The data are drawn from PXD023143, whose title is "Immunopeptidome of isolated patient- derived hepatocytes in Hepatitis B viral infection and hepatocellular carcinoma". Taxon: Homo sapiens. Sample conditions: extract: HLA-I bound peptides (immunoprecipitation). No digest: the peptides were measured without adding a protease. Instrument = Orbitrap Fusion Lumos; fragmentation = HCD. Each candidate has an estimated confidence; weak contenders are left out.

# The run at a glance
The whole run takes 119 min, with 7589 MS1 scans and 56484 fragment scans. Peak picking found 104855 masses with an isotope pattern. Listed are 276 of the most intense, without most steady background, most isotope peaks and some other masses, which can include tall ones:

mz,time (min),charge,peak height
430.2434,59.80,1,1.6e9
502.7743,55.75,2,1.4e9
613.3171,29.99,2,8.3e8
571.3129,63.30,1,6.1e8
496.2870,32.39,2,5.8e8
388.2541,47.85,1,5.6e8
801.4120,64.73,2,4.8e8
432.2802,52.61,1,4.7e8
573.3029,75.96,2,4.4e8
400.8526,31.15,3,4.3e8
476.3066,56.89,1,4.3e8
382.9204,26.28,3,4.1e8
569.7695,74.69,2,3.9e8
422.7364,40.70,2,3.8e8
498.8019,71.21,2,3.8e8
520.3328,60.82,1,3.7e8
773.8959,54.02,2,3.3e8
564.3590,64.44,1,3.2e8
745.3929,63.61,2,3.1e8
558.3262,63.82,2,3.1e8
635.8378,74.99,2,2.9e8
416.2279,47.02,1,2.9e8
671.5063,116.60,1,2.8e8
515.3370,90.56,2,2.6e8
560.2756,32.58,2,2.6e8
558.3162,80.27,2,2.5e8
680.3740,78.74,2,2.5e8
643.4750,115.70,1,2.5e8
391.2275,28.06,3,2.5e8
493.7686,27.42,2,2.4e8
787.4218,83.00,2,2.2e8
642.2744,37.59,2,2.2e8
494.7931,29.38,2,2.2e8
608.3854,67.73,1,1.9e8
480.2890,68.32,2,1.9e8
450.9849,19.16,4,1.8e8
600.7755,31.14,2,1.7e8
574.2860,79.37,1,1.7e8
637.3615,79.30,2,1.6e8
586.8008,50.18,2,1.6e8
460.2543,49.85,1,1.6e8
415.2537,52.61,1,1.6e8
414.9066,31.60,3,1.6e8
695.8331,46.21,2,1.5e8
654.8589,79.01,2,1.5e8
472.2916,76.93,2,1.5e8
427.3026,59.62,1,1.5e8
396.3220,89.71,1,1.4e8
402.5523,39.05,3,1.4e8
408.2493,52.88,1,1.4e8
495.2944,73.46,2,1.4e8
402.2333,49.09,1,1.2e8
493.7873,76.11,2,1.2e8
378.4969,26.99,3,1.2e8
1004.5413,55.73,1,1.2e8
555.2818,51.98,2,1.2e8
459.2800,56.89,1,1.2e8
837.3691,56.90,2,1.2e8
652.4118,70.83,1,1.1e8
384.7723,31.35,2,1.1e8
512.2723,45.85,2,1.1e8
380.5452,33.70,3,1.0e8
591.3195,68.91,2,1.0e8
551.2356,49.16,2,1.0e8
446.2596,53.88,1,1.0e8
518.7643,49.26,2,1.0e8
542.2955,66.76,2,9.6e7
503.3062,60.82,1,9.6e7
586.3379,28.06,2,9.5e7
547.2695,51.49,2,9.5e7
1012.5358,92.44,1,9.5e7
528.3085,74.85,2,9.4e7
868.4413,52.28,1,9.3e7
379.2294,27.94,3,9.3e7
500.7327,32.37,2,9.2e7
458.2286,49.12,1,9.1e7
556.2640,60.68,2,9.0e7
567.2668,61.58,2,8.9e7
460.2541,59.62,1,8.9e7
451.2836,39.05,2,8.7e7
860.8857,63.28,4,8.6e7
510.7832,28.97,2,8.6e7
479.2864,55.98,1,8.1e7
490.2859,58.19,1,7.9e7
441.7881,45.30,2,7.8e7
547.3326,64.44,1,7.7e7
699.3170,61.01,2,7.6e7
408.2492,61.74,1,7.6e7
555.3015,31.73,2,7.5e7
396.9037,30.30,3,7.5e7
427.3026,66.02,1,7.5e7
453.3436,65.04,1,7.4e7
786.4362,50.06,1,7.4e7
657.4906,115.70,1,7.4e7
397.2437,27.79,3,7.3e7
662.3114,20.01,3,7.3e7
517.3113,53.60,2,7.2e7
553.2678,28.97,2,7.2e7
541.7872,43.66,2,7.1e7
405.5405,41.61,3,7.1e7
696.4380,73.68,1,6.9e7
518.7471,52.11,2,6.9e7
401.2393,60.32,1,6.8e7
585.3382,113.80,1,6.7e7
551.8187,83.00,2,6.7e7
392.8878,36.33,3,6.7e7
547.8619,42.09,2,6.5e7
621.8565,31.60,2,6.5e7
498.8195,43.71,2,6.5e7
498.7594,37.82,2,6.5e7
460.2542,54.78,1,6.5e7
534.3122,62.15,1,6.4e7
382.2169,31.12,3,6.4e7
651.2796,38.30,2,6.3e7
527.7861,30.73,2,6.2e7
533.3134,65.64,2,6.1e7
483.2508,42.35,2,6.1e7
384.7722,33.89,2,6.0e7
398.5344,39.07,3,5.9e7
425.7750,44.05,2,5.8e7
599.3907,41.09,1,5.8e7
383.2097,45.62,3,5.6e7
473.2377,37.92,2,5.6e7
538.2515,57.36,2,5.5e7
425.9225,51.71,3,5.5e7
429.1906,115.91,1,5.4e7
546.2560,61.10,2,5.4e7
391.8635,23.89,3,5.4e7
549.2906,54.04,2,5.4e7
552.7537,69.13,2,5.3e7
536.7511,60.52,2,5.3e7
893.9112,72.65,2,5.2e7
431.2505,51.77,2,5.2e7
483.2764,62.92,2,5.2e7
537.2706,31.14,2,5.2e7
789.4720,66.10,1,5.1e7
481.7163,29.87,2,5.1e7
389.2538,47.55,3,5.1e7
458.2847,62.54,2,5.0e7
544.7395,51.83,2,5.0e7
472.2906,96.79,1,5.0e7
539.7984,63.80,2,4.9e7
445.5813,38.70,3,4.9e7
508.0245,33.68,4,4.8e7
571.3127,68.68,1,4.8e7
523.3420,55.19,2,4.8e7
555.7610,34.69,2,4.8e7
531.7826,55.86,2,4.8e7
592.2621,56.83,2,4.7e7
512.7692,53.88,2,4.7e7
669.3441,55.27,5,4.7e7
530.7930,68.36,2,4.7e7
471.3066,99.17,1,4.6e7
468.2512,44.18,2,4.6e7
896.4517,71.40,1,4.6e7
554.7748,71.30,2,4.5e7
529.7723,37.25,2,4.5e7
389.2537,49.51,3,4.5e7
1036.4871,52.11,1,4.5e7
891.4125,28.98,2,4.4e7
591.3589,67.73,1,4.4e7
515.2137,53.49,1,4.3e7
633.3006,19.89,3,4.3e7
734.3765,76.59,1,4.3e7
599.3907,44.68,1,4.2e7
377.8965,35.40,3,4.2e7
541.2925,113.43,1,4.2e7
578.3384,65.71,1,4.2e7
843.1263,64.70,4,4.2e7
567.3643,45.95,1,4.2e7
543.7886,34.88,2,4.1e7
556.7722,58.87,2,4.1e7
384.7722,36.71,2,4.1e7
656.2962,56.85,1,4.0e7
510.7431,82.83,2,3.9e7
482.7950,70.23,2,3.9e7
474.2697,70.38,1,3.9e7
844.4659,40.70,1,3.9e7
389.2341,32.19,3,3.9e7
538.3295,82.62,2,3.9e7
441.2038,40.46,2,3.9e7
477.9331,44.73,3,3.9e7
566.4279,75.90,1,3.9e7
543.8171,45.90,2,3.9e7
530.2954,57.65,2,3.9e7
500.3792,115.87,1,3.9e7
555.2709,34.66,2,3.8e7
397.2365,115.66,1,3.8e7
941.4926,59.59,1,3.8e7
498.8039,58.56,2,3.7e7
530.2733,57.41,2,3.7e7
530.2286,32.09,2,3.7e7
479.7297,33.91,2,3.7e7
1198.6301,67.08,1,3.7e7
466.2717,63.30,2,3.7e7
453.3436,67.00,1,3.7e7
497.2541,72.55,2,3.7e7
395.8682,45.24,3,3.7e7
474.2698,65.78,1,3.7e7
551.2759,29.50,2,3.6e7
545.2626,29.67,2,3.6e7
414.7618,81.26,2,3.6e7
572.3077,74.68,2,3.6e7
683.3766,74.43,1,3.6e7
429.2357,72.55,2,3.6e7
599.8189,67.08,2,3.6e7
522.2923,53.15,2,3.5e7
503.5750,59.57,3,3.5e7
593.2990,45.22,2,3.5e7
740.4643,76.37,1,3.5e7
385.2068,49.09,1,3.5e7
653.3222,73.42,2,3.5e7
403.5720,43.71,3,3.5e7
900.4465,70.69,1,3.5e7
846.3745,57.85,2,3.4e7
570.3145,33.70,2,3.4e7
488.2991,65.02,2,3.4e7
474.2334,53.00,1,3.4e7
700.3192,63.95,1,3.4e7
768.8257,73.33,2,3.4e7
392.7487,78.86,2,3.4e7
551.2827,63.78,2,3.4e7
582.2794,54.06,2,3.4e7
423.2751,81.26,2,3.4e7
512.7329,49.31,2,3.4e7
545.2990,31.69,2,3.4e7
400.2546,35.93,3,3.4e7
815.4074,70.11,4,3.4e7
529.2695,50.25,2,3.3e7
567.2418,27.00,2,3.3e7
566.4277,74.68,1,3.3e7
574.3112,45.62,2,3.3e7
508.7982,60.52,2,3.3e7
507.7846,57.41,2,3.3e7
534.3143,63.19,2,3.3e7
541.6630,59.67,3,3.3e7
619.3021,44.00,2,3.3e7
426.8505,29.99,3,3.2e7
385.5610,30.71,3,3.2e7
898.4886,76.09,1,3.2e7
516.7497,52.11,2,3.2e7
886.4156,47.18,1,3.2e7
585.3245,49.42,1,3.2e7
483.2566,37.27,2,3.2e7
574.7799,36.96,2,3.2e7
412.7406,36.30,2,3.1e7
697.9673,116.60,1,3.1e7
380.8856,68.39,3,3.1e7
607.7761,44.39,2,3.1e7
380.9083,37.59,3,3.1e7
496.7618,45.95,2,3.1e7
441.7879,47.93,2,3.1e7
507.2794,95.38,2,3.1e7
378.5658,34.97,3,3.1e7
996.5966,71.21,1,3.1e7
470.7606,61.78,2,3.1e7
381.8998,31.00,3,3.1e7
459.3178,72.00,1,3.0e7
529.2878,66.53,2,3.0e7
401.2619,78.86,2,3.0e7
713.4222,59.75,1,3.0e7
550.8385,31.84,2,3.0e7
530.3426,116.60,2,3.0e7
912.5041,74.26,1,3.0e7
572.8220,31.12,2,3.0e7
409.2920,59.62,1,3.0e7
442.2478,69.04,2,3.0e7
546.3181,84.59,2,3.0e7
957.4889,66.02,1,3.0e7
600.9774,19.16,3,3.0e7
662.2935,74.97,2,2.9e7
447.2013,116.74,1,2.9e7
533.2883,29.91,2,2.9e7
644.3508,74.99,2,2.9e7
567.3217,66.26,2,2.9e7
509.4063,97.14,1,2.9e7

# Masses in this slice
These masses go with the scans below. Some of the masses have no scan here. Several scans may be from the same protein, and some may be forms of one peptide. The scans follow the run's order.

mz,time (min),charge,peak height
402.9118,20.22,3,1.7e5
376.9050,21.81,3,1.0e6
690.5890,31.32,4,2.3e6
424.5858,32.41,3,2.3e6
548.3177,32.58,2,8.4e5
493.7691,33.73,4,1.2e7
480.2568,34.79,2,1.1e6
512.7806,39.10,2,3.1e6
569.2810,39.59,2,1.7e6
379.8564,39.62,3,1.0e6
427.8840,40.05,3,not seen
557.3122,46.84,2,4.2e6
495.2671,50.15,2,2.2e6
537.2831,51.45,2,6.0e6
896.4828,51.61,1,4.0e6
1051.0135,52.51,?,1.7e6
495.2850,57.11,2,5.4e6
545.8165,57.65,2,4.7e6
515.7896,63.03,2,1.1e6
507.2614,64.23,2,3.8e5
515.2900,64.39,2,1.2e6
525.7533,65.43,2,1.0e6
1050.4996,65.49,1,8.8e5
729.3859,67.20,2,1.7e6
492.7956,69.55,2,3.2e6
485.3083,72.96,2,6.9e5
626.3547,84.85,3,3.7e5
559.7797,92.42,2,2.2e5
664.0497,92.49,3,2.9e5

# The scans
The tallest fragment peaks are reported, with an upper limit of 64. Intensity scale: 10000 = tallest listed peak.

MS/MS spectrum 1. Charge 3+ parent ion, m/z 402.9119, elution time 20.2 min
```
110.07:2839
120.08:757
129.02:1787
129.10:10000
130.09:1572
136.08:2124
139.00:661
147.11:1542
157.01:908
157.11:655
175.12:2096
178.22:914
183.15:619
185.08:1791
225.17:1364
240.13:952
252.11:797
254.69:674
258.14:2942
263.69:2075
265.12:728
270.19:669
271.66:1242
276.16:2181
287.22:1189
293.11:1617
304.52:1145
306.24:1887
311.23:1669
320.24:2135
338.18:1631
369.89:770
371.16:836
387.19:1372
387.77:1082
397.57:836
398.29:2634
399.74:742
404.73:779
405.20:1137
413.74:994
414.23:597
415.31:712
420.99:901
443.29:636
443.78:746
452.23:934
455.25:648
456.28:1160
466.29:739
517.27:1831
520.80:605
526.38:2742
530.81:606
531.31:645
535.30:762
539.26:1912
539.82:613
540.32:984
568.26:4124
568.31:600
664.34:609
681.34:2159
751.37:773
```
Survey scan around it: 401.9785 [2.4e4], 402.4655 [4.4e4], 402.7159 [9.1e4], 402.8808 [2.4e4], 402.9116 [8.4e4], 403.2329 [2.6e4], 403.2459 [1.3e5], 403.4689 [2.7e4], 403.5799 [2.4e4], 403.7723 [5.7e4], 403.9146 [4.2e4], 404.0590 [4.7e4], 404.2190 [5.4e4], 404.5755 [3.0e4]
Peak annotations:
* 129.10 = y1-H2O
* 568.26 = y4
* 258.14 = y2-H2O
* 526.38 = b4
* 398.29 = b3
* 276.16 = y2
* 681.34 = y5
* 320.24 = b5(2+)
* 136.08 = Y immonium
* 263.69 = b4(2+)
* 311.23 = b5-H2O(2+)
* 130.09 = y1-NH3
* 147.11 = y1
* 387.19 = y3-H2O
* 405.20 = y3
* 466.29 = b7(2+)
* 254.69 = b4-H2O(2+)
* 270.19 = b2
* 531.31 = b8(2+) M+1
* 530.81 = b8(2+)
Assignment: RIKKIYEEK
Match confidence: 99%
Could also be: none found

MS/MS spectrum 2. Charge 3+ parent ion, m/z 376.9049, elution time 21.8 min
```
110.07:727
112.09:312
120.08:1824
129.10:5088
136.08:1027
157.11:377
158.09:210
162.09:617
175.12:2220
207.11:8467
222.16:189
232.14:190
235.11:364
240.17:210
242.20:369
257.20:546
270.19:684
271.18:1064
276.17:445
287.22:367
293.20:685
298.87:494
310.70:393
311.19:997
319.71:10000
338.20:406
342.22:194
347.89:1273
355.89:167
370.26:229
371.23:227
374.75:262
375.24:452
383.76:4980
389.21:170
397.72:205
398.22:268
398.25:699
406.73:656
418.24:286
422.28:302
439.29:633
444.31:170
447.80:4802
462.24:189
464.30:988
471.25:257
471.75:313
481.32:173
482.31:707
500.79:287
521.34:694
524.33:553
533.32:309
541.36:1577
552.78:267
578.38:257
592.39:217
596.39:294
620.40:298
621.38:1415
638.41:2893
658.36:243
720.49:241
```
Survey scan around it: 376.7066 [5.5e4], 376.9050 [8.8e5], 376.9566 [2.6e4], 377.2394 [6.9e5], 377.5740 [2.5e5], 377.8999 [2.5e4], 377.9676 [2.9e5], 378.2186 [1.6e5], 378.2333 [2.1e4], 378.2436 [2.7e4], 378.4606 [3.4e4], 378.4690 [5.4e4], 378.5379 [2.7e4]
Peak annotations:
* 319.71 = y5(2+)
* 207.11 = a2
* 383.76 = y6(2+)
* 447.80 = y7(2+)
* 638.41 = y5
* 175.12 = y1
* 120.08 = F immonium
* 541.36 = y4
* 621.38 = y5-NH3
* 347.89 = y8(3+)
* 271.18 = y4(2+)
* 311.19 = y5-NH3(2+)
* 464.30 = internal PPLR
* 521.34 = y8(2+)
* 270.19 = internal LR
* 439.29 = y7-NH3(2+)
* 524.33 = y4-NH3
* 257.20 = internal KK
* 298.87 = y7(3+)
* 375.24 = y6-NH3(2+)
* 276.17 = internal FK
* 157.11 = y1-H2O
* 242.20 = internal LR-CO
* 235.11 = b2
* 112.09 = R-NH3 immonium
* 158.09 = y1-NH3
* 444.31 = y3
Assignment: SFKKPPLRR
Match confidence: 99%
Could also be: none found

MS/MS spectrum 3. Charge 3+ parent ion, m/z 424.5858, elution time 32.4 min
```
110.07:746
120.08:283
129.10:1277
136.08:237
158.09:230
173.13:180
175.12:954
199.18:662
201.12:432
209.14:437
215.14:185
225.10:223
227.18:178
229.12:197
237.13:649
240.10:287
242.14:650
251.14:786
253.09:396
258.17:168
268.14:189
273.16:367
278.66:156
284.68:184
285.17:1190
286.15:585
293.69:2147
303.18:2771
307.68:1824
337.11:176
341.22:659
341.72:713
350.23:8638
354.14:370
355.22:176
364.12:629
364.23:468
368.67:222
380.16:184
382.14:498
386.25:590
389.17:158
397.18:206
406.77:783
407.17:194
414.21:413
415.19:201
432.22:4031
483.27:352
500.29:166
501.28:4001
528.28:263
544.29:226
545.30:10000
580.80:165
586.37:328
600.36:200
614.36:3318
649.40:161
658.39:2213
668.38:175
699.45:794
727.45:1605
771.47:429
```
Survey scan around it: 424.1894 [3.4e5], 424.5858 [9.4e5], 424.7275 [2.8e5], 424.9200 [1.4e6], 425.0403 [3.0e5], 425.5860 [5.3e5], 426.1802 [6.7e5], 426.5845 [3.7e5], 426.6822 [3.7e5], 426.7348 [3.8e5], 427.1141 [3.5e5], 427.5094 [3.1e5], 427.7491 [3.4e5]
Peak annotations:
* 545.30 = y4
* 432.22 = y3
* 501.28 = b4
* 614.36 = b5
* 303.18 = y2
* 658.39 = y5
* 307.68 = b5(2+)
* 727.45 = b6
* 175.12 = y1
* 699.45 = a6
* 251.14 = b4(2+)
* 199.18 = internal LI-CO
* 242.14 = b4-H2O(2+)
* 386.25 = b3
* 286.15 = y2-NH3
* 364.23 = b6(2+)
* 201.12 = internal DL-CO
* 771.47 = y6
* 414.21 = y3-H2O
* 273.16 = y4(2+)
* 483.27 = b4-H2O
* 586.37 = a5
* 528.28 = y4-NH3
* 158.09 = y1-NH3
* 415.19 = y3-NH3
* 229.12 = internal DL
* 227.18 = internal LI
* 355.22 = b6-H2O(2+)
Assignment: RTKDLIIEQR
Match confidence: 99%
Could also be: none found

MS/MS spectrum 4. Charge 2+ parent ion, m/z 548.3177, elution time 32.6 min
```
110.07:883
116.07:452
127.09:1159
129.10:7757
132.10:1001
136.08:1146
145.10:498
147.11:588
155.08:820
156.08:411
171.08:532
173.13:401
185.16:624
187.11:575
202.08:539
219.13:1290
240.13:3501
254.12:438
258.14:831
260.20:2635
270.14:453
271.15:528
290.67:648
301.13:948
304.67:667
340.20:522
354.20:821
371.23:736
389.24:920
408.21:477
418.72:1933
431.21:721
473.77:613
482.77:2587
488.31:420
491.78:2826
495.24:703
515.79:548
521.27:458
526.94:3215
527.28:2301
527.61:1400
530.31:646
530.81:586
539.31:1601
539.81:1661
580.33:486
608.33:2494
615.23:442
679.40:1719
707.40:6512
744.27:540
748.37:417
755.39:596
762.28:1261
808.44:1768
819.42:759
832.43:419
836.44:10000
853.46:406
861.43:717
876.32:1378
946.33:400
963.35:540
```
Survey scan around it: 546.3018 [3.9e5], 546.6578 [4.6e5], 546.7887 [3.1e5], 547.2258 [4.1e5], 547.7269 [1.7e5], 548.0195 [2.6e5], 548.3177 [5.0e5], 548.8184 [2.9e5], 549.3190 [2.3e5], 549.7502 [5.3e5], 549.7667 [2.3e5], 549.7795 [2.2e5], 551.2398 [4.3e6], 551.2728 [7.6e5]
Peak annotations:
* 836.44 = b7
* 707.40 = b6
* 240.13 = internal EK-H2O
* 260.20 = y2
* 482.77 = b8(2+)
* 608.33 = b5
* 418.72 = b7(2+)
* 808.44 = a7
* 679.40 = a6
* 539.31 = parent-H2O(2+)
* 132.10 = y1
* 389.24 = y3
* 110.07 = H immonium
* 258.14 = internal EK
* 354.20 = b6(2+)
* 819.42 = b7-NH3
* 371.23 = y3-H2O
* 495.24 = b4
* 304.67 = b5(2+)
* 473.77 = b8-H2O(2+)
* 271.15 = b2
* 580.33 = a5
* 408.21 = b3
* 254.12 = b2-NH3
* 488.31 = y4
Assignment: NRHSLVEKL
Match confidence: 99%
Could also be: none found

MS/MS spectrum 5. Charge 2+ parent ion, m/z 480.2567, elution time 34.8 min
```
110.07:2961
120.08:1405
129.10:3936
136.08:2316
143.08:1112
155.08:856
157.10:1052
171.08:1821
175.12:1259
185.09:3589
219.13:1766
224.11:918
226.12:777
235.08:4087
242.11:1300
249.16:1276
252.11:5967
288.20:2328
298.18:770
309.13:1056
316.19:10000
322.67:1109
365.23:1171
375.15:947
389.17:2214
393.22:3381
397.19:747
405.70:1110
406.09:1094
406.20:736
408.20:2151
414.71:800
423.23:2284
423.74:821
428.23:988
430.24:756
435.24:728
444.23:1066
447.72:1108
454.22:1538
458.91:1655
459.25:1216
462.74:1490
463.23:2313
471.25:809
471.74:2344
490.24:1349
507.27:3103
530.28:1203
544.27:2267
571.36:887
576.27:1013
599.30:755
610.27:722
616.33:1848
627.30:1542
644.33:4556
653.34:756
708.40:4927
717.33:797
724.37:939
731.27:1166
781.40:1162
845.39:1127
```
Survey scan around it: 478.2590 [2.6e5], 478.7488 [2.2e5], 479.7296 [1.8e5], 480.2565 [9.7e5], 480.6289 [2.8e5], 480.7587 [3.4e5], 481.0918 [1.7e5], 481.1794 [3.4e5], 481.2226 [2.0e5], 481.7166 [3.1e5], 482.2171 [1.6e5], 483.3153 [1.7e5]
Peak annotations:
* 316.19 = y3
* 252.11 = b2
* 708.40 = y7
* 644.33 = b6
* 235.08 = b2-NH3
* 129.10 = internal GV-CO
* 185.09 = internal PS
* 393.22 = internal HGVV
* 507.27 = b5
* 110.07 = H immonium
* 471.74 = parent-NH3(2+)
* 423.23 = y8(2+)
* 408.20 = b4
* 616.33 = a6
* 219.13 = y2
* 627.30 = b6-NH3
* 490.24 = b5-NH3
* 405.70 = b8-H2O(2+)
* 322.67 = b6(2+)
* 309.13 = b3
* 157.10 = internal GV
* 224.11 = a2
* 471.25 = parent-H2O(2+)
* 414.71 = b8(2+)
* 298.18 = y3-H2O
* 406.20 = b8-NH3(2+)
* 435.24 = y4-H2O
Assignment: NHGVVHPSL
Match confidence: 99%
Could also be: none found

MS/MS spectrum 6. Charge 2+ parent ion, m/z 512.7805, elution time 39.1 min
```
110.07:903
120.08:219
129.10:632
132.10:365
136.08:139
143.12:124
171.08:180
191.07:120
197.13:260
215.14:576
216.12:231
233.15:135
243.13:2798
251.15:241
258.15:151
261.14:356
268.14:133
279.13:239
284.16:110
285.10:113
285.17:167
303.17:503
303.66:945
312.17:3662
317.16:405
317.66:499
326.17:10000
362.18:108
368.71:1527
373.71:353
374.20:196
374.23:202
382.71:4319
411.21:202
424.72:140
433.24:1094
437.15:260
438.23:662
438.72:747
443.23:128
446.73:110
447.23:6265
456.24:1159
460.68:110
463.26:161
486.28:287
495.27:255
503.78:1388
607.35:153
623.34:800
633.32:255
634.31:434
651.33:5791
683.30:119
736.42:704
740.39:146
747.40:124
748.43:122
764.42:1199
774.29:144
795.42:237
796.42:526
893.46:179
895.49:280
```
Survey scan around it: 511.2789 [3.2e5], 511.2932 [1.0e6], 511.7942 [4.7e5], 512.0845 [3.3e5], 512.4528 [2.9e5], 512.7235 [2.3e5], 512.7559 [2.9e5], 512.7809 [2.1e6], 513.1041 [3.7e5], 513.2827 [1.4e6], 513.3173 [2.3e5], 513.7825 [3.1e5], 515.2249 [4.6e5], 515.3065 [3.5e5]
Peak annotations:
* 326.17 = b6(2+)
* 447.23 = b8(2+)
* 651.33 = b6
* 382.71 = b7(2+)
* 243.13 = y2-H2O
* 503.78 = parent-H2O(2+)
* 764.42 = b7
* 110.07 = H immonium
* 623.34 = a6
* 438.72 = b8-NH3(2+)
* 736.42 = a7
* 438.23 = b8-H2O(2+)
* 317.66 = b6-NH3(2+)
* 634.31 = b6-NH3
* 317.16 = b6-H2O(2+)
* 132.10 = y1
* 261.14 = y2
* 373.71 = b7-H2O(2+)
* 633.32 = b6-H2O
* 251.15 = internal HL
* 374.23 = y3
* 374.20 = b7-NH3(2+)
* 893.46 = b8
* 285.17 = b2
* 740.39 = y7
* 268.14 = b2-NH3
* 443.23 = b4
* 747.40 = b7-NH3
Assignment: QRTGAHLEL
Match confidence: 99%
Could also be: none found

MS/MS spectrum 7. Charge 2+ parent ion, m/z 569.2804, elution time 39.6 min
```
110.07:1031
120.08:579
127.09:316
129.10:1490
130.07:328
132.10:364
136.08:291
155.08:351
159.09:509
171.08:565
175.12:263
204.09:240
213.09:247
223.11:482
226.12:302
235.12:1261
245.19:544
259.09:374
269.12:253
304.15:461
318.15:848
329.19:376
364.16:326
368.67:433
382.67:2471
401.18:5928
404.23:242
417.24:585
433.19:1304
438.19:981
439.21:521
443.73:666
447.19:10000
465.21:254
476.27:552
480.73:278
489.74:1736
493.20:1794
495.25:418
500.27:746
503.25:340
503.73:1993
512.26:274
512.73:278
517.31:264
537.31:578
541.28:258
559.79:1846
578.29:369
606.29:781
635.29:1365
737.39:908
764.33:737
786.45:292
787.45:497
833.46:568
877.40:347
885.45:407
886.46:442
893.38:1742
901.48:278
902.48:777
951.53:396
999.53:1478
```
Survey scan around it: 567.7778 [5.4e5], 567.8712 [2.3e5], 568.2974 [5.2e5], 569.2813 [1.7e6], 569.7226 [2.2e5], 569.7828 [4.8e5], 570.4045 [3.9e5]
Peak annotations:
* 447.19 = b7(2+)
* 401.18 = b3
* 382.67 = b6(2+)
* 503.73 = b8(2+)
* 493.20 = internal PHEE
* 893.38 = b7
* 635.29 = b5
* 235.12 = internal PH
* 110.07 = H immonium
* 438.19 = b7-H2O(2+)
* 737.39 = y6
* 318.15 = b5(2+)
* 606.29 = internal PHEEI
* 764.33 = b6
* 245.19 = y2
* 259.09 = internal EE
* 132.10 = y1
* 364.16 = internal PHE
* 269.12 = b2-NH3
* 213.09 = internal DP
Assignment: ERDPHEEIL
Match confidence: 95%
Could also be: none found

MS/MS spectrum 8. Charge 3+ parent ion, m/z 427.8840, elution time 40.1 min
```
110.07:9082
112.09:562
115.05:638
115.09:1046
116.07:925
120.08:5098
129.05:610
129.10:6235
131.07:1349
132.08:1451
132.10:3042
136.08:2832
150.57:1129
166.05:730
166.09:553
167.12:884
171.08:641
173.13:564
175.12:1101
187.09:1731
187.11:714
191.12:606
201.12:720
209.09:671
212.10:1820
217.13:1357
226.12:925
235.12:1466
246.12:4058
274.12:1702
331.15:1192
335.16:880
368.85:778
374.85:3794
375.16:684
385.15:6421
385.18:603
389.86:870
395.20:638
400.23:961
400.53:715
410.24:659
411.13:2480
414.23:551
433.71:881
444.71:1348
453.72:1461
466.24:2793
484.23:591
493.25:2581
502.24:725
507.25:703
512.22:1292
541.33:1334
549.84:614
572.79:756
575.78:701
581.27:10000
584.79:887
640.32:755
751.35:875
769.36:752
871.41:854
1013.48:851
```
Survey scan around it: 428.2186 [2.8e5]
Peak annotations:
* 110.07 = H immonium
* 120.08 = F immonium
* 132.10 = y1
* 136.08 = Y immonium
* 235.12 = b2
* 453.72 = b7(2+)
* 444.71 = b7-H2O(2+)
* 512.22 = b4
* 331.15 = b3-H2O
* 572.79 = y9(2+)
* 640.32 = internal PNYHK
* 769.36 = internal PNYHKE
* 502.24 = b8(2+)
* 575.78 = b9(2+)
* 375.16 = internal PNY
* 395.20 = internal HKE
* 484.23 = a4
Assignment: HPNYHKEPFL
Match confidence: 95%
Could also be: none found

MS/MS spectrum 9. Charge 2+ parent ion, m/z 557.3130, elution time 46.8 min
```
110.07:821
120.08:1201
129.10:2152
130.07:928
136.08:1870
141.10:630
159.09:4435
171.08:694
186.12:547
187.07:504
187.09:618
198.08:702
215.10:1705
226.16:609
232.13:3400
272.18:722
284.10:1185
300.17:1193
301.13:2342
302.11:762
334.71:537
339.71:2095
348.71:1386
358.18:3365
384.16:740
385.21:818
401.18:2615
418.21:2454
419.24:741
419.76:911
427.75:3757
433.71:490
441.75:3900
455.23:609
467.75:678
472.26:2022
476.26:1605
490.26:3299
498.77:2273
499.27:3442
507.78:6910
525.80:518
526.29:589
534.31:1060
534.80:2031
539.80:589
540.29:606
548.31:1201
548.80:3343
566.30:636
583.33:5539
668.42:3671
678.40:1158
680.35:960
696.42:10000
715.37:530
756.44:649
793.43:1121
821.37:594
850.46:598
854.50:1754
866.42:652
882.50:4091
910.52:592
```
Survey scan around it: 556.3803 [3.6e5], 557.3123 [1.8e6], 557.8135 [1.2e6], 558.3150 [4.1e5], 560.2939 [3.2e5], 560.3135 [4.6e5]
Peak annotations:
* 696.42 = b6
* 583.33 = b5
* 159.09 = W immonium
* 882.50 = b7
* 441.75 = b7(2+)
* 668.42 = a6
* 232.13 = y2
* 358.18 = b3
* 548.80 = parent-NH3(2+)
* 490.26 = b8-NH3(2+)
* 401.18 = y3-NH3
* 418.21 = y3
* 301.13 = internal WN
* 498.77 = b8(2+)
* 339.71 = b6-H2O(2+)
* 854.50 = a7
* 215.10 = y2-NH3
* 348.71 = b6(2+)
* 548.31 = parent-H2O(2+)
* 300.17 = internal IW
* 678.40 = b6-H2O
* 272.18 = internal IW-CO
* 756.44 = y6
* 566.30 = b5-NH3
* 455.23 = b4
* 226.16 = internal PK
Assignment: RSNPKIWNV
Match confidence: 99%
Could also be: none found

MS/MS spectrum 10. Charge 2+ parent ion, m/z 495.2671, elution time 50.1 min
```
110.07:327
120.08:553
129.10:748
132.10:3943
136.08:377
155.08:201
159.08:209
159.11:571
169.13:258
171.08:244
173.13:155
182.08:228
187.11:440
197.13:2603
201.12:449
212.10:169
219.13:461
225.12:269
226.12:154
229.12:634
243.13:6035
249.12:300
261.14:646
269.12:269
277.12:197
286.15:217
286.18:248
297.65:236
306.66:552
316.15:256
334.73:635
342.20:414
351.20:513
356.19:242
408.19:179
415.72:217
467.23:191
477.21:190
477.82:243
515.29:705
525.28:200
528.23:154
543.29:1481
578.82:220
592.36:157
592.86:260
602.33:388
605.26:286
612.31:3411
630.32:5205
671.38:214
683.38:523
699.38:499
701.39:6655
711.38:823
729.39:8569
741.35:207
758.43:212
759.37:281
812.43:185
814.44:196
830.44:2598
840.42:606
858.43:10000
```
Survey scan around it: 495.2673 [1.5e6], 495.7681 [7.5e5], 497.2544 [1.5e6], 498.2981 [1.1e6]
Peak annotations:
* 858.43 = b8
* 729.39 = b7
* 701.39 = a7
* 243.13 = y2-H2O
* 630.32 = b6
* 132.10 = y1
* 612.31 = b6-H2O
* 830.44 = a8
* 543.29 = b5
* 711.38 = b7-H2O
* 515.29 = a5
* 261.14 = y2
* 229.12 = internal VE
* 840.42 = b8-H2O
* 159.11 = internal VS-CO
* 306.66 = b6-H2O(2+)
* 201.12 = internal VE-CO
* 187.11 = internal VS
* 602.33 = a6
* 269.12 = b2-NH3
* 316.15 = internal SVE
* 286.18 = internal VSV
* 356.19 = b7-H2O(2+)
* 286.15 = b2
* 159.08 = internal TG
* 525.28 = b5-H2O
Assignment: ERTGVSVEI
Match confidence: 99%
Could also be: none found

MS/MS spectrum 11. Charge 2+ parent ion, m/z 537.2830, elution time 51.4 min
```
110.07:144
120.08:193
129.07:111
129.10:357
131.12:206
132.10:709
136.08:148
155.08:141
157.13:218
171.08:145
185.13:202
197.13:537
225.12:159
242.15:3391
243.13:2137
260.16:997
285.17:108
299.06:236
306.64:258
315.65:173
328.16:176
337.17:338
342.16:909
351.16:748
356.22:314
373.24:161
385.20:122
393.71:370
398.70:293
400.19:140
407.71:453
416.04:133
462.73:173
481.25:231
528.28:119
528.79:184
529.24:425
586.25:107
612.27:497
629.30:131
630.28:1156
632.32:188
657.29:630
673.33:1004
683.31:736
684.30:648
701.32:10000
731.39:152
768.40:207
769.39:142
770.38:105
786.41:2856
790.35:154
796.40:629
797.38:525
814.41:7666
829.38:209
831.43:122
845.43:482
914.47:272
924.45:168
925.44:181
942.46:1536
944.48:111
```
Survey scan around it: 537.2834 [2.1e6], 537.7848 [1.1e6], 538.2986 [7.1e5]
Peak annotations:
* 701.32 = b6
* 814.41 = b7
* 242.15 = y2-H2O
* 786.41 = a7
* 243.13 = y2-NH3
* 942.46 = b8
* 630.28 = b5
* 673.33 = a6
* 260.16 = y2
* 342.16 = b6-H2O(2+)
* 351.16 = b6(2+)
* 683.31 = b6-H2O
* 132.10 = y1
* 684.30 = b6-NH3
* 796.40 = b7-H2O
* 797.38 = b7-NH3
* 612.27 = b5-H2O
* 407.71 = b7(2+)
* 529.24 = b4
* 356.22 = y3-NH3
* 398.70 = b7-H2O(2+)
* 914.47 = a8
* 306.64 = b5-H2O(2+)
* 157.13 = internal AL-CO
* 185.13 = internal AL
* 925.44 = b8-NH3
* 315.65 = b5(2+)
* 462.73 = b8-H2O(2+)
* 924.45 = b8-H2O
* 373.24 = y3
* 400.19 = b3
* 528.28 = parent-H2O(2+)
* 285.17 = b2
Assignment: QRDETALQL
Match confidence: 99%
Could also be: none found

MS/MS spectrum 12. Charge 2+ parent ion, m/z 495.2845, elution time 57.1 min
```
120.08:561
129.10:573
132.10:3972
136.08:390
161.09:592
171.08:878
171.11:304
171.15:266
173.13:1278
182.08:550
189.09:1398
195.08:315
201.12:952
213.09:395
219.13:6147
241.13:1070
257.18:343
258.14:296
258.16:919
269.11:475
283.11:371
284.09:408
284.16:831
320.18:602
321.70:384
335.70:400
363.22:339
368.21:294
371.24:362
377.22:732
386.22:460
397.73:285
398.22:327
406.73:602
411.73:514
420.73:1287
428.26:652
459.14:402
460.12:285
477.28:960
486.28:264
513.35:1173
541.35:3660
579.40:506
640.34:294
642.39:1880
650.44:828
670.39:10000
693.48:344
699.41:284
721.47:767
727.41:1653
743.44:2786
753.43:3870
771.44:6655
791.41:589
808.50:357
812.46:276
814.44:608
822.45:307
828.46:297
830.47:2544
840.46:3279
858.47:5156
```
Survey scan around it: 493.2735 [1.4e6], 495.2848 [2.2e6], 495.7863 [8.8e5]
Peak annotations:
* 670.39 = b6
* 771.44 = b7
* 219.13 = y2
* 858.47 = b8
* 132.10 = y1
* 753.43 = b7-H2O
* 541.35 = b5
* 840.46 = b8-H2O
* 743.44 = a7
* 830.47 = a8
* 642.39 = a6
* 189.09 = internal TS
* 420.73 = b8-H2O(2+)
* 513.35 = a5
* 241.13 = b2-NH3
* 201.12 = y2-H2O
* 258.16 = b2
* 171.08 = internal TS-H2O
* 377.22 = b7-H2O(2+)
* 428.26 = b4
* 320.18 = y3
* 161.09 = internal TS-CO
* 386.22 = b7(2+)
* 335.70 = b6(2+)
* 371.24 = b3
* 171.11 = internal IG
* 486.28 = parent-H2O(2+)
Assignment: TRIGLETSL
Match confidence: 99%
Could also be: none found

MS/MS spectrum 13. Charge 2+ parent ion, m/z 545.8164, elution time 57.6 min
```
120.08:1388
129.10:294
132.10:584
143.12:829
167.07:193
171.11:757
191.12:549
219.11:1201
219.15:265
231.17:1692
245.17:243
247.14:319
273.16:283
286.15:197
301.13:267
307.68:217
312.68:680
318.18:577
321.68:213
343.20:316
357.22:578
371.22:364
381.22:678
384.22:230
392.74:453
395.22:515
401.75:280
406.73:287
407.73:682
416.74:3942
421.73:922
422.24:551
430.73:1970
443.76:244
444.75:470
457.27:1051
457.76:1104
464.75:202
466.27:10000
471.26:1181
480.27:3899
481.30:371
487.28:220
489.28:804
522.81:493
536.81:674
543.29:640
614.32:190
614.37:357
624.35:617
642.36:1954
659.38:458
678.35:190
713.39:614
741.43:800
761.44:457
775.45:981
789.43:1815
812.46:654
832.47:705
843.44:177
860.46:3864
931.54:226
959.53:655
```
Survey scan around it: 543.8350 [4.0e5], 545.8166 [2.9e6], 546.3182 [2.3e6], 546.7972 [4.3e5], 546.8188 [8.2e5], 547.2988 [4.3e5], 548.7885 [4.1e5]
Peak annotations:
* 480.27 = b8(2+)
* 860.46 = b7
* 430.73 = b7(2+)
* 642.36 = b5
* 789.43 = b6
* 231.17 = y2
* 120.08 = F immonium
* 219.11 = internal FA
* 471.26 = b8-H2O(2+)
* 421.73 = b7-H2O(2+)
* 143.12 = internal AV-CO
* 171.11 = internal AV
* 832.47 = a7
* 312.68 = b5-H2O(2+)
* 536.81 = parent-H2O(2+)
* 959.53 = b8
* 543.29 = b4
* 624.35 = b5-H2O
* 132.10 = y1
* 318.18 = internal VFA
* 191.12 = internal FA-CO
* 395.22 = b6(2+)
* 761.44 = a6
* 481.30 = y8(2+)
* 247.14 = internal VF
* 219.15 = internal VF-CO
* 931.54 = a8
* 321.68 = b5(2+)
* 286.15 = b2
* 843.44 = b7-NH3
Assignment: EREKVFAVL
Match confidence: 99%
Could also be: none found

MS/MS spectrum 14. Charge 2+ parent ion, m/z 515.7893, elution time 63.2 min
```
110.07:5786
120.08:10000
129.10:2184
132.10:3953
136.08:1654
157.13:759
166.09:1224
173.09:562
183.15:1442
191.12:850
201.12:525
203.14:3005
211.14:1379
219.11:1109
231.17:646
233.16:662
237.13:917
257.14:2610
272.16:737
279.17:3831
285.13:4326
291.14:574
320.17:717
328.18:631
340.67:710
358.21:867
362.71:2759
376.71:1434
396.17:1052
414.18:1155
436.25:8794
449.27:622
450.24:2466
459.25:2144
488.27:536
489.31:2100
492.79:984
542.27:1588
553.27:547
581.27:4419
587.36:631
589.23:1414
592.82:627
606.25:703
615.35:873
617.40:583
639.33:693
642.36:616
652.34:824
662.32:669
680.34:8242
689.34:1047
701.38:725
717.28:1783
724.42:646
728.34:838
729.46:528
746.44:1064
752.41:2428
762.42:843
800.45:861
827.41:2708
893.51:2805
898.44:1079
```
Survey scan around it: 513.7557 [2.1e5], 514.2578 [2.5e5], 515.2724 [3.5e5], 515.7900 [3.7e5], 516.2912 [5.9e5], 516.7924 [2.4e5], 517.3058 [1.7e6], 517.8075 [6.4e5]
Peak annotations:
* 120.08 = F immonium
* 110.07 = H immonium
* 285.13 = b2
* 132.10 = y1
* 279.17 = y2
* 893.51 = y7
* 257.14 = a2
* 450.24 = b7(2+)
* 752.41 = b6
* 489.31 = y4
* 542.27 = b4
* 183.15 = internal PL-CO
* 376.71 = b6(2+)
* 211.14 = internal PL
* 414.18 = b3
* 746.44 = y6
* 396.17 = b3-H2O
* 358.21 = internal PLF
* 320.17 = b5(2+)
* 639.33 = b5
* 724.42 = a6
* 617.40 = y5
Assignment: HFEKPLFL
Match confidence: 99%
Could also be: none found
Apparently also in the isolation window: VHSEQVFAL (2+), giving y2 203.14, b2 237.13, b5 581.27, b6 680.34, b7 827.41, b8 898.44

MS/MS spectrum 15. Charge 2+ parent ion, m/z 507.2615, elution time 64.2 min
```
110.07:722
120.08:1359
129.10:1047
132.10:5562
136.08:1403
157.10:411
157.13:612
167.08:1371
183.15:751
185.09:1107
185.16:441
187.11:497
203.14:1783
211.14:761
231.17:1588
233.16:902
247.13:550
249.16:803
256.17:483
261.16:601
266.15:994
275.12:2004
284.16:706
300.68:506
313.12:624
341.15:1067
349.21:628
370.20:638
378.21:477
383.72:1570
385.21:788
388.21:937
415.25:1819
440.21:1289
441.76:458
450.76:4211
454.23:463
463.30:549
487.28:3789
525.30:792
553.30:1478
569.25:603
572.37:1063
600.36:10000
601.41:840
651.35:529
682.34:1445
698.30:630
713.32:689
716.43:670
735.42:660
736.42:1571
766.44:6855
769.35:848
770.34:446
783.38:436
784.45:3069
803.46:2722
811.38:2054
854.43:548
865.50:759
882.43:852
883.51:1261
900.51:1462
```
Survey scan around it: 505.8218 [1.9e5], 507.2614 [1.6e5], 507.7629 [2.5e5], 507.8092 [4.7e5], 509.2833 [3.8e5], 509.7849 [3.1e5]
Peak annotations:
* 132.10 = y1
* 811.38 = b7
* 203.14 = y2
* 553.30 = b5
* 682.34 = b6
* 882.43 = b8
* 525.30 = a5
* 211.14 = b2
* 183.15 = a2
* 854.43 = a8
* 454.23 = b4
* 783.38 = a7
Assignment: LPENVEEAI
Match confidence: 95%
Could also be: none found
Apparently also in the isolation window: HHLVIPSVL (2+), giving y2 231.17, b2 275.12, b3 388.21, y4 415.25, b4 487.28, b5 600.36, b7 784.45, b8 883.51

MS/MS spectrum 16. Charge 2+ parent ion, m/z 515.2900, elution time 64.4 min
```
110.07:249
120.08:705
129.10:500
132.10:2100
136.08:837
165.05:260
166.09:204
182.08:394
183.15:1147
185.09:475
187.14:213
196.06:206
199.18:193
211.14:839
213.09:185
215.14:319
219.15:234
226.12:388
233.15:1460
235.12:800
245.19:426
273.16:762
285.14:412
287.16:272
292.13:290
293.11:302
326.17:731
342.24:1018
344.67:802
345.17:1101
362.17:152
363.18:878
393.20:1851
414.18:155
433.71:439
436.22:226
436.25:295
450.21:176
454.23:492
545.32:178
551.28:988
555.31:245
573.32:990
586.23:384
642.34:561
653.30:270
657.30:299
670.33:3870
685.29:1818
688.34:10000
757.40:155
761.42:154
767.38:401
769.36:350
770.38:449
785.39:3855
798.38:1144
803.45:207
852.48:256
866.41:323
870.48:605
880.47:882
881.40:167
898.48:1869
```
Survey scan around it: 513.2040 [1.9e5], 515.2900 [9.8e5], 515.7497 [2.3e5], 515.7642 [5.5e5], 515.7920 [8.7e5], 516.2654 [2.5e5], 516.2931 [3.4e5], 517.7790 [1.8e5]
Peak annotations:
* 688.34 = b6
* 670.33 = b6-H2O
* 785.39 = b7
* 132.10 = y1
* 898.48 = b8
* 393.20 = b7(2+)
* 183.15 = internal PI-CO
* 345.17 = b3-H2O
* 342.24 = y3
* 573.32 = b5
* 551.28 = internal PQPID
* 880.47 = b8-H2O
* 363.18 = b3
* 211.14 = internal PI
* 344.67 = b6(2+)
* 235.12 = b2
* 326.17 = internal PID
* 870.48 = a8
* 454.23 = internal QPID
* 185.09 = internal DP-CO
* 245.19 = y2
* 767.38 = b7-H2O
* 226.12 = internal PQ
* 436.25 = internal PQPI
* 287.16 = b5(2+)
* 110.07 = H immonium
* 555.31 = b5-H2O
* 213.09 = internal DP
* 545.32 = a5
* 757.40 = a7
Assignment: HPQPIDPLL
Match confidence: 90%
Could also be: none found
Apparently also in the isolation window: FHEGDVITL (2+), giving y2 233.15, b2 285.14, b3 414.18, b5 586.23, b6 685.29, b7 798.38

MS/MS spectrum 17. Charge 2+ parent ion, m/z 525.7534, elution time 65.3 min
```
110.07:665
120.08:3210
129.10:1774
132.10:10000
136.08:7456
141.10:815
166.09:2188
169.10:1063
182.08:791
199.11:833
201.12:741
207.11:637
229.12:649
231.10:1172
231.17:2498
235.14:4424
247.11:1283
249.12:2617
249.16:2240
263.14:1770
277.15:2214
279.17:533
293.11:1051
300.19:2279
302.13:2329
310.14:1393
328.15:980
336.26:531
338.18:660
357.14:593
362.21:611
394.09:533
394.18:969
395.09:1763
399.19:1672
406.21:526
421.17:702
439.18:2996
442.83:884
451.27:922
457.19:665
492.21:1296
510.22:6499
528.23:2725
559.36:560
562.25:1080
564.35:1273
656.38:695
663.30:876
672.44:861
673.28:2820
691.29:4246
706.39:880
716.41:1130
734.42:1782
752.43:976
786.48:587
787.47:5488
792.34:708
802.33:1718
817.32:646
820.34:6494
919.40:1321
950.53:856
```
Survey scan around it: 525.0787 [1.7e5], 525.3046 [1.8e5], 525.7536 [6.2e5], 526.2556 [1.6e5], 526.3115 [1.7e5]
Peak annotations:
* 132.10 = y1
* 136.08 = Y immonium
* 510.22 = b5-H2O
* 820.34 = b7
* 691.29 = b6
* 439.18 = b4-H2O
* 673.28 = b6-H2O
* 528.23 = b5
* 231.17 = y2
* 302.13 = internal TEA
* 802.33 = b7-H2O
* 399.19 = internal PTEA
* 310.14 = b3-H2O
* 919.40 = b8
* 231.10 = internal TE
* 562.25 = internal PTEAY
* 293.11 = internal YE
* 328.15 = b3
* 663.30 = a6
* 199.11 = a2
* 201.12 = internal EV-CO
* 792.34 = a7
* 457.19 = b4
* 229.12 = internal EV
Assignment: EPTEAYEVL
Match confidence: 99%
Could also be: none found

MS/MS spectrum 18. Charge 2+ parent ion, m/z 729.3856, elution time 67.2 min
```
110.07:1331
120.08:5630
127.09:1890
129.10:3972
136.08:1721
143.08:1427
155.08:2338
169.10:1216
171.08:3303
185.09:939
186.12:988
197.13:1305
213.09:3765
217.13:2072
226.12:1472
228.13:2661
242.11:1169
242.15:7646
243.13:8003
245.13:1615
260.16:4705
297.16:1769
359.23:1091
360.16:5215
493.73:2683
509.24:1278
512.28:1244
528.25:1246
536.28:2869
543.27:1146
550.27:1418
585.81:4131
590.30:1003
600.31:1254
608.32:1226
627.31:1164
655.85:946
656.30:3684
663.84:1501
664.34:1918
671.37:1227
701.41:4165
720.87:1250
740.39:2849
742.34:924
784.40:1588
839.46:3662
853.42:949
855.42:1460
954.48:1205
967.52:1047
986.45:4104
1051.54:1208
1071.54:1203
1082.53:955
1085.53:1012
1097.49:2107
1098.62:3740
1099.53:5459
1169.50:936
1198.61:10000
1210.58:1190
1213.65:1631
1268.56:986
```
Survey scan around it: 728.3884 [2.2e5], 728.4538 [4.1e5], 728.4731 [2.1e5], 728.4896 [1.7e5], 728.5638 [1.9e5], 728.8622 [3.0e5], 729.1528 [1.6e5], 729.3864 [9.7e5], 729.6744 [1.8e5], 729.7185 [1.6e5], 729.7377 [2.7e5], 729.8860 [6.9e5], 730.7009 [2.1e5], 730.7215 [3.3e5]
Peak annotations:
* 1198.61 = b11
* 243.13 = y2-NH3
* 242.15 = y2-H2O
* 120.08 = F immonium
* 360.16 = b3
* 260.16 = y2
* 986.45 = b9
* 213.09 = internal PD
* 1098.62 = y10
* 656.30 = b6
* 493.73 = b9(2+)
* 228.13 = internal VQ
* 217.13 = a2
* 664.34 = b12(2+) M+1
* 297.16 = internal PAQ
* 1213.65 = y11
* 245.13 = b2
* 784.40 = b7
* 663.84 = b12(2+)
* 550.27 = b10(2+)
* 509.24 = internal PDPAQ
* 720.87 = parent-NH3(2+)
* 528.25 = b5
* 512.28 = internal PAQKS
* 169.10 = internal PA
* 627.31 = internal PAQKSD
* 359.23 = y3
* 853.42 = b8-H2O
* 655.85 = y12(2+)
* 185.09 = internal PD-CO
Assignment: FPDPAQKSDIVQL
Match confidence: 99%
Could also be: none found

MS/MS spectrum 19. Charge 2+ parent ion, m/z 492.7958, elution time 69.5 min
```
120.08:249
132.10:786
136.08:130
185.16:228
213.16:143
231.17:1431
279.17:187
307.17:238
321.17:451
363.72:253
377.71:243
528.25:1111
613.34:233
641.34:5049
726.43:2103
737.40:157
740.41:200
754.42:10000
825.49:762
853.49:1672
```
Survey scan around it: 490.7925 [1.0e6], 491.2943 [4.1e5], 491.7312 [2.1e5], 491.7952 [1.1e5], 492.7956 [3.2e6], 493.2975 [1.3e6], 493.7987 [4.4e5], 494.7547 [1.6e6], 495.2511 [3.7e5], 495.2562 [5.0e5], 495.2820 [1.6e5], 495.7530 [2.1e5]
Peak annotations:
* 754.42 = b7
* 641.34 = b6
* 726.43 = a7
* 853.49 = b8
* 231.17 = y2
* 132.10 = y1
* 825.49 = a8
* 321.17 = b6(2+)
* 377.71 = b7(2+)
* 613.34 = a6
* 737.40 = b7-NH3
* 213.16 = y2-H2O
Assignment: RLNAGEIVI
Match confidence: 85%
Could also be: NRGAELLVL (confidence 10%)

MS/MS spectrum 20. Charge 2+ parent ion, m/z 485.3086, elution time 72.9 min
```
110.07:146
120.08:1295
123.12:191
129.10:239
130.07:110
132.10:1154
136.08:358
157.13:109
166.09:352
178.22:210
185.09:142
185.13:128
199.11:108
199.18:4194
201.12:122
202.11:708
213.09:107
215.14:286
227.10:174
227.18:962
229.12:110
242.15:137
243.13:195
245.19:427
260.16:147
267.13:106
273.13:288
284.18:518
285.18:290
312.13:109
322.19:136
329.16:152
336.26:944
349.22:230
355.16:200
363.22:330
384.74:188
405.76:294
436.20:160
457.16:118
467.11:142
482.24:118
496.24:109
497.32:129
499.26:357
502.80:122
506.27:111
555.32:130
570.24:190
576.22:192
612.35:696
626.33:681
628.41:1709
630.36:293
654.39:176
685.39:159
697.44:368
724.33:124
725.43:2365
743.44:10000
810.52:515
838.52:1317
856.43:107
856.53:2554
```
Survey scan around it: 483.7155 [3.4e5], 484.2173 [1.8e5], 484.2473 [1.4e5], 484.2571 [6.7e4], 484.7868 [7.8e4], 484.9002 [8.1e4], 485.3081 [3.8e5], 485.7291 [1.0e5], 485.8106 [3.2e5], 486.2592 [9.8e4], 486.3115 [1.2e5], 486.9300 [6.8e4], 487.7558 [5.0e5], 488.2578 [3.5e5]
Peak annotations:
* 743.44 = y7
* 199.18 = a2
* 856.53 = y8
* 725.43 = b7
* 628.41 = y6
* 838.52 = b8
* 132.10 = y1
* 227.18 = b2
* 810.52 = a8
* 245.19 = y2
* 697.44 = a7
* 363.22 = b7(2+)
* 654.39 = b6
* 329.16 = internal DGR
* 555.32 = b5
* 185.13 = internal AL
* 201.12 = internal LD-CO
* 229.12 = internal LD
* 157.13 = internal AL-CO
Assignment: LLDGRVALL
Match confidence: 98%
Could also be: none found

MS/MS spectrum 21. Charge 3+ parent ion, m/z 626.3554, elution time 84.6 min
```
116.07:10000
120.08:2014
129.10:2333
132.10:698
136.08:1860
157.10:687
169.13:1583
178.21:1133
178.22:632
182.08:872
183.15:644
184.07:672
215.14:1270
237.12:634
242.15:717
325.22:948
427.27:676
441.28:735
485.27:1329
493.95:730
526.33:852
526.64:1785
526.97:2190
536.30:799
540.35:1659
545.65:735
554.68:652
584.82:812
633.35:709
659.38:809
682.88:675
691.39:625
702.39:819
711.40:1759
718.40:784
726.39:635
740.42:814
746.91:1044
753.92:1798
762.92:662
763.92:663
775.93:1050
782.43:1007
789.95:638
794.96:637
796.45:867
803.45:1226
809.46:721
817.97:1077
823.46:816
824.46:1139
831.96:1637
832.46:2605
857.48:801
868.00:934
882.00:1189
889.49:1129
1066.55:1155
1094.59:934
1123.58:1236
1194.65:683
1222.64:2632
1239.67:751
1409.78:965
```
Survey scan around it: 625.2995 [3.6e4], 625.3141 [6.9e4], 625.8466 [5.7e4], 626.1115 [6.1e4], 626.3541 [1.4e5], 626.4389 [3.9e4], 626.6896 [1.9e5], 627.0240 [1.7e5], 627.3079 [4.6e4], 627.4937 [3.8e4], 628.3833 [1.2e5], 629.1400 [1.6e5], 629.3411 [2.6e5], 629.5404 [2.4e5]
Peak annotations:
* 116.07 = y1
* 1222.64 = b11
* 832.46 = b16(2+) M+1
* 129.10 = a2
* 753.92 = y14-H2O(2+)
* 711.40 = b13(2+)
* 831.96 = b16(2+)
* 215.14 = y2
* 803.45 = y15-H2O(2+)
* 889.49 = y17(2+)
* 1094.59 = b10
* 796.45 = b15(2+)
* 702.39 = b13-H2O(2+)
* 823.46 = b16-NH3(2+)
* 441.28 = internal LQKA
* 242.15 = internal AIG
* 157.10 = b2
* 1194.65 = a11
* 762.92 = y14(2+)
Assignment: VGPVDEVRELQKAIGAVP
Match confidence: 99%
Could also be: none found

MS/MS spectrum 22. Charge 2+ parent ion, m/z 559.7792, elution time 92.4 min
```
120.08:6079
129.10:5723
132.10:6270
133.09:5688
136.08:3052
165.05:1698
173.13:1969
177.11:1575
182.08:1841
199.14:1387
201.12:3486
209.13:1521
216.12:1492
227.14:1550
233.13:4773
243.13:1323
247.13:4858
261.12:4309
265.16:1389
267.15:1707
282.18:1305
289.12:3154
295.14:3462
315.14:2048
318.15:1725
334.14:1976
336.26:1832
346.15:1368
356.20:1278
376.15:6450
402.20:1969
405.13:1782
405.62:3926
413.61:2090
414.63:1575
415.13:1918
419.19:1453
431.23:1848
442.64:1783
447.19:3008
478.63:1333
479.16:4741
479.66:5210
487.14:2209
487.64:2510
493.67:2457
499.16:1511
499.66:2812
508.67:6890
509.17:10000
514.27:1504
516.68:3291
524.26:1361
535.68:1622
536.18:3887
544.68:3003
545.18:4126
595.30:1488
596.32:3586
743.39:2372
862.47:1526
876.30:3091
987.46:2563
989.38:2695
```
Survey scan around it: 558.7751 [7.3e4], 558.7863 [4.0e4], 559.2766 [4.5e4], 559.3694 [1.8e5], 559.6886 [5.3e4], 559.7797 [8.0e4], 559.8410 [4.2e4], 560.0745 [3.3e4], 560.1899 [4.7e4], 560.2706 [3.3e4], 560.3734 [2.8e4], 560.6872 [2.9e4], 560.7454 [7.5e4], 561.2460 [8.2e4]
Peak annotations:
* 132.10 = y1
* 120.08 = F immonium
* 247.13 = y2
* 596.32 = b5
* 987.46 = b8
* 743.39 = b6
* 282.18 = b3
Assignment: APIWQFEDL
Match confidence: 90%
Could also be: none found

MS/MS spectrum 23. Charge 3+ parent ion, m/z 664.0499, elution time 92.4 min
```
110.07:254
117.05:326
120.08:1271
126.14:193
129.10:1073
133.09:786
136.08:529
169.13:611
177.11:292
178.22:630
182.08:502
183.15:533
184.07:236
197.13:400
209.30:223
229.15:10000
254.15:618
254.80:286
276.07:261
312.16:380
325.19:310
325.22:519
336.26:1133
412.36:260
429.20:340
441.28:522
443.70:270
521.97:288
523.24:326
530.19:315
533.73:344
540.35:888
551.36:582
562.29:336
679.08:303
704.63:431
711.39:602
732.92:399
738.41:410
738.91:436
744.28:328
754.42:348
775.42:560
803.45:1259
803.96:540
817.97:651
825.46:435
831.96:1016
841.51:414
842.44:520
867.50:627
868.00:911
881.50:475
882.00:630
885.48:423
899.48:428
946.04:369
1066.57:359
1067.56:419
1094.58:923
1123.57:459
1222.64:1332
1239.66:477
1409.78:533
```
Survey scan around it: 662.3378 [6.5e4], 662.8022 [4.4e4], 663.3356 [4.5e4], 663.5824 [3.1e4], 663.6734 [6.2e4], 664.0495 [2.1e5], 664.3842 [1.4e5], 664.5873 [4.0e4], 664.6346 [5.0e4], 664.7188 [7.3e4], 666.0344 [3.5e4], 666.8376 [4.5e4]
Compared with scan 21, this peptide measures about 113.08 Da heavier. Recurring here: scan 21's b10, b11, b13(2+) and b16(2+). Shifted by that mass, divided by the ion's charge: that scan's y1 to 229.15 (y2 here), y17(2+) to 946.04 (y18(2+) here).
Peak annotations:
* 229.15 = y2
* 1222.64 = b11
* 129.10 = a2
* 831.96 = b16(2+)
* 1094.58 = b10
* 882.00 = b17(2+) M+1
* 254.15 = b3
* 711.39 = b13(2+)
* 441.28 = internal LQKA
* 881.50 = b17(2+)
* 312.16 = internal PVD
* 946.04 = y18(2+)
* 325.19 = internal GAVP
Assignment: VGPVDEVRELQKAIGAVPL
Match confidence: 90%
Could also be: none found

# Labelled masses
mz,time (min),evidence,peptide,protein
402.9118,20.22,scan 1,RIKKIYEEK,HDLBP
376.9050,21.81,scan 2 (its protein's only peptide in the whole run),SFKKPPLRR,CDK17 (rests on one peptide)
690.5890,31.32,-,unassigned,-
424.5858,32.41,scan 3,RTKDLIIEQR,HDLBP
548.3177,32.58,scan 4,NRHSLVEKL,MTSS2
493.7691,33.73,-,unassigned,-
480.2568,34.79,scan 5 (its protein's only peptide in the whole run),NHGVVHPSL,ACAD9 (rests on one peptide)
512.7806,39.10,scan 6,QRTGAHLEL,HDLBP
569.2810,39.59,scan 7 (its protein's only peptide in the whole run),ERDPHEEIL,CETN3 (rests on one peptide)
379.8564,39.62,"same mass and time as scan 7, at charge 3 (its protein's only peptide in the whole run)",ERDPHEEIL,CETN3 (rests on one peptide)
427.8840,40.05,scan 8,HPNYHKEPFL,EIF3L
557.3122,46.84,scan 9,RSNPKIWNV,EIF3L
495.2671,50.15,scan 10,ERTGVSVEI,HDLBP
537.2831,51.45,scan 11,QRDETALQL,TRIP11
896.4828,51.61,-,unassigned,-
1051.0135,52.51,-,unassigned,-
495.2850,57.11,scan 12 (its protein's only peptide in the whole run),TRIGLETSL,RUVBL2 (rests on one peptide)
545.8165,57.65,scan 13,EREKVFAVL,TRIP11
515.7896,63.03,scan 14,HFEKPLFL,PNPLA7 (or a close relative)
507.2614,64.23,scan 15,LPENVEEAI,HDLBP
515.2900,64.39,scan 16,HPQPIDPLL,-
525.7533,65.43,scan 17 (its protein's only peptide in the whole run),EPTEAYEVL,COPG1 (rests on one peptide)
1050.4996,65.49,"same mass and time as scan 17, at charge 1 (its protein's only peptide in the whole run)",EPTEAYEVL,COPG1 (rests on one peptide)
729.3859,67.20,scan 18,FPDPAQKSDIVQL,HDLBP
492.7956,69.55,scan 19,RLNAGEIVI,-
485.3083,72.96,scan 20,LLDGRVALL,PNPLA7
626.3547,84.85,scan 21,VGPVDEVRELQKAIGAVP,CTSD
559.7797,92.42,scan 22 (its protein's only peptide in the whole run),APIWQFEDL,PRCP (rests on one peptide)
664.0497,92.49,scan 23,VGPVDEVRELQKAIGAVPL,CTSD

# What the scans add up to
- Scans 1, 3, 6, 10, 15 and 18: 6 peptides of Vigilin (HDLBP, Q00341). These scans cover residues 109-117, 283-291, 323-331, 508-517, 544-556 and 1179-1187 of its 1268 residues.
- Scans 8 and 9: 2 peptides of Eukaryotic translation initiation factor 3 subunit L (EIF3L, Q9Y262). These scans cover residues 216-224 and 432-441 of its 564 residues.
- Scans 11 and 13: 2 peptides of Thyroid receptor-interacting protein 11 (TRIP11, Q15643). These scans cover residues 1097-1105 and 1651-1659 of its 1979 residues.
- Scans 14 and 20: 2 peptides of Patatin-like phospholipase domain-containing protein 7 (PNPLA7, Q6ZV29). These scans cover residues 148-155 and 470-478 of its 1317 residues. 1 of the peptides could also come from a close relative.
- Scans 21 and 23: 2 peptides of Cathepsin D (CTSD, P07339). These scans cover residues 302-320 of its 412 residues.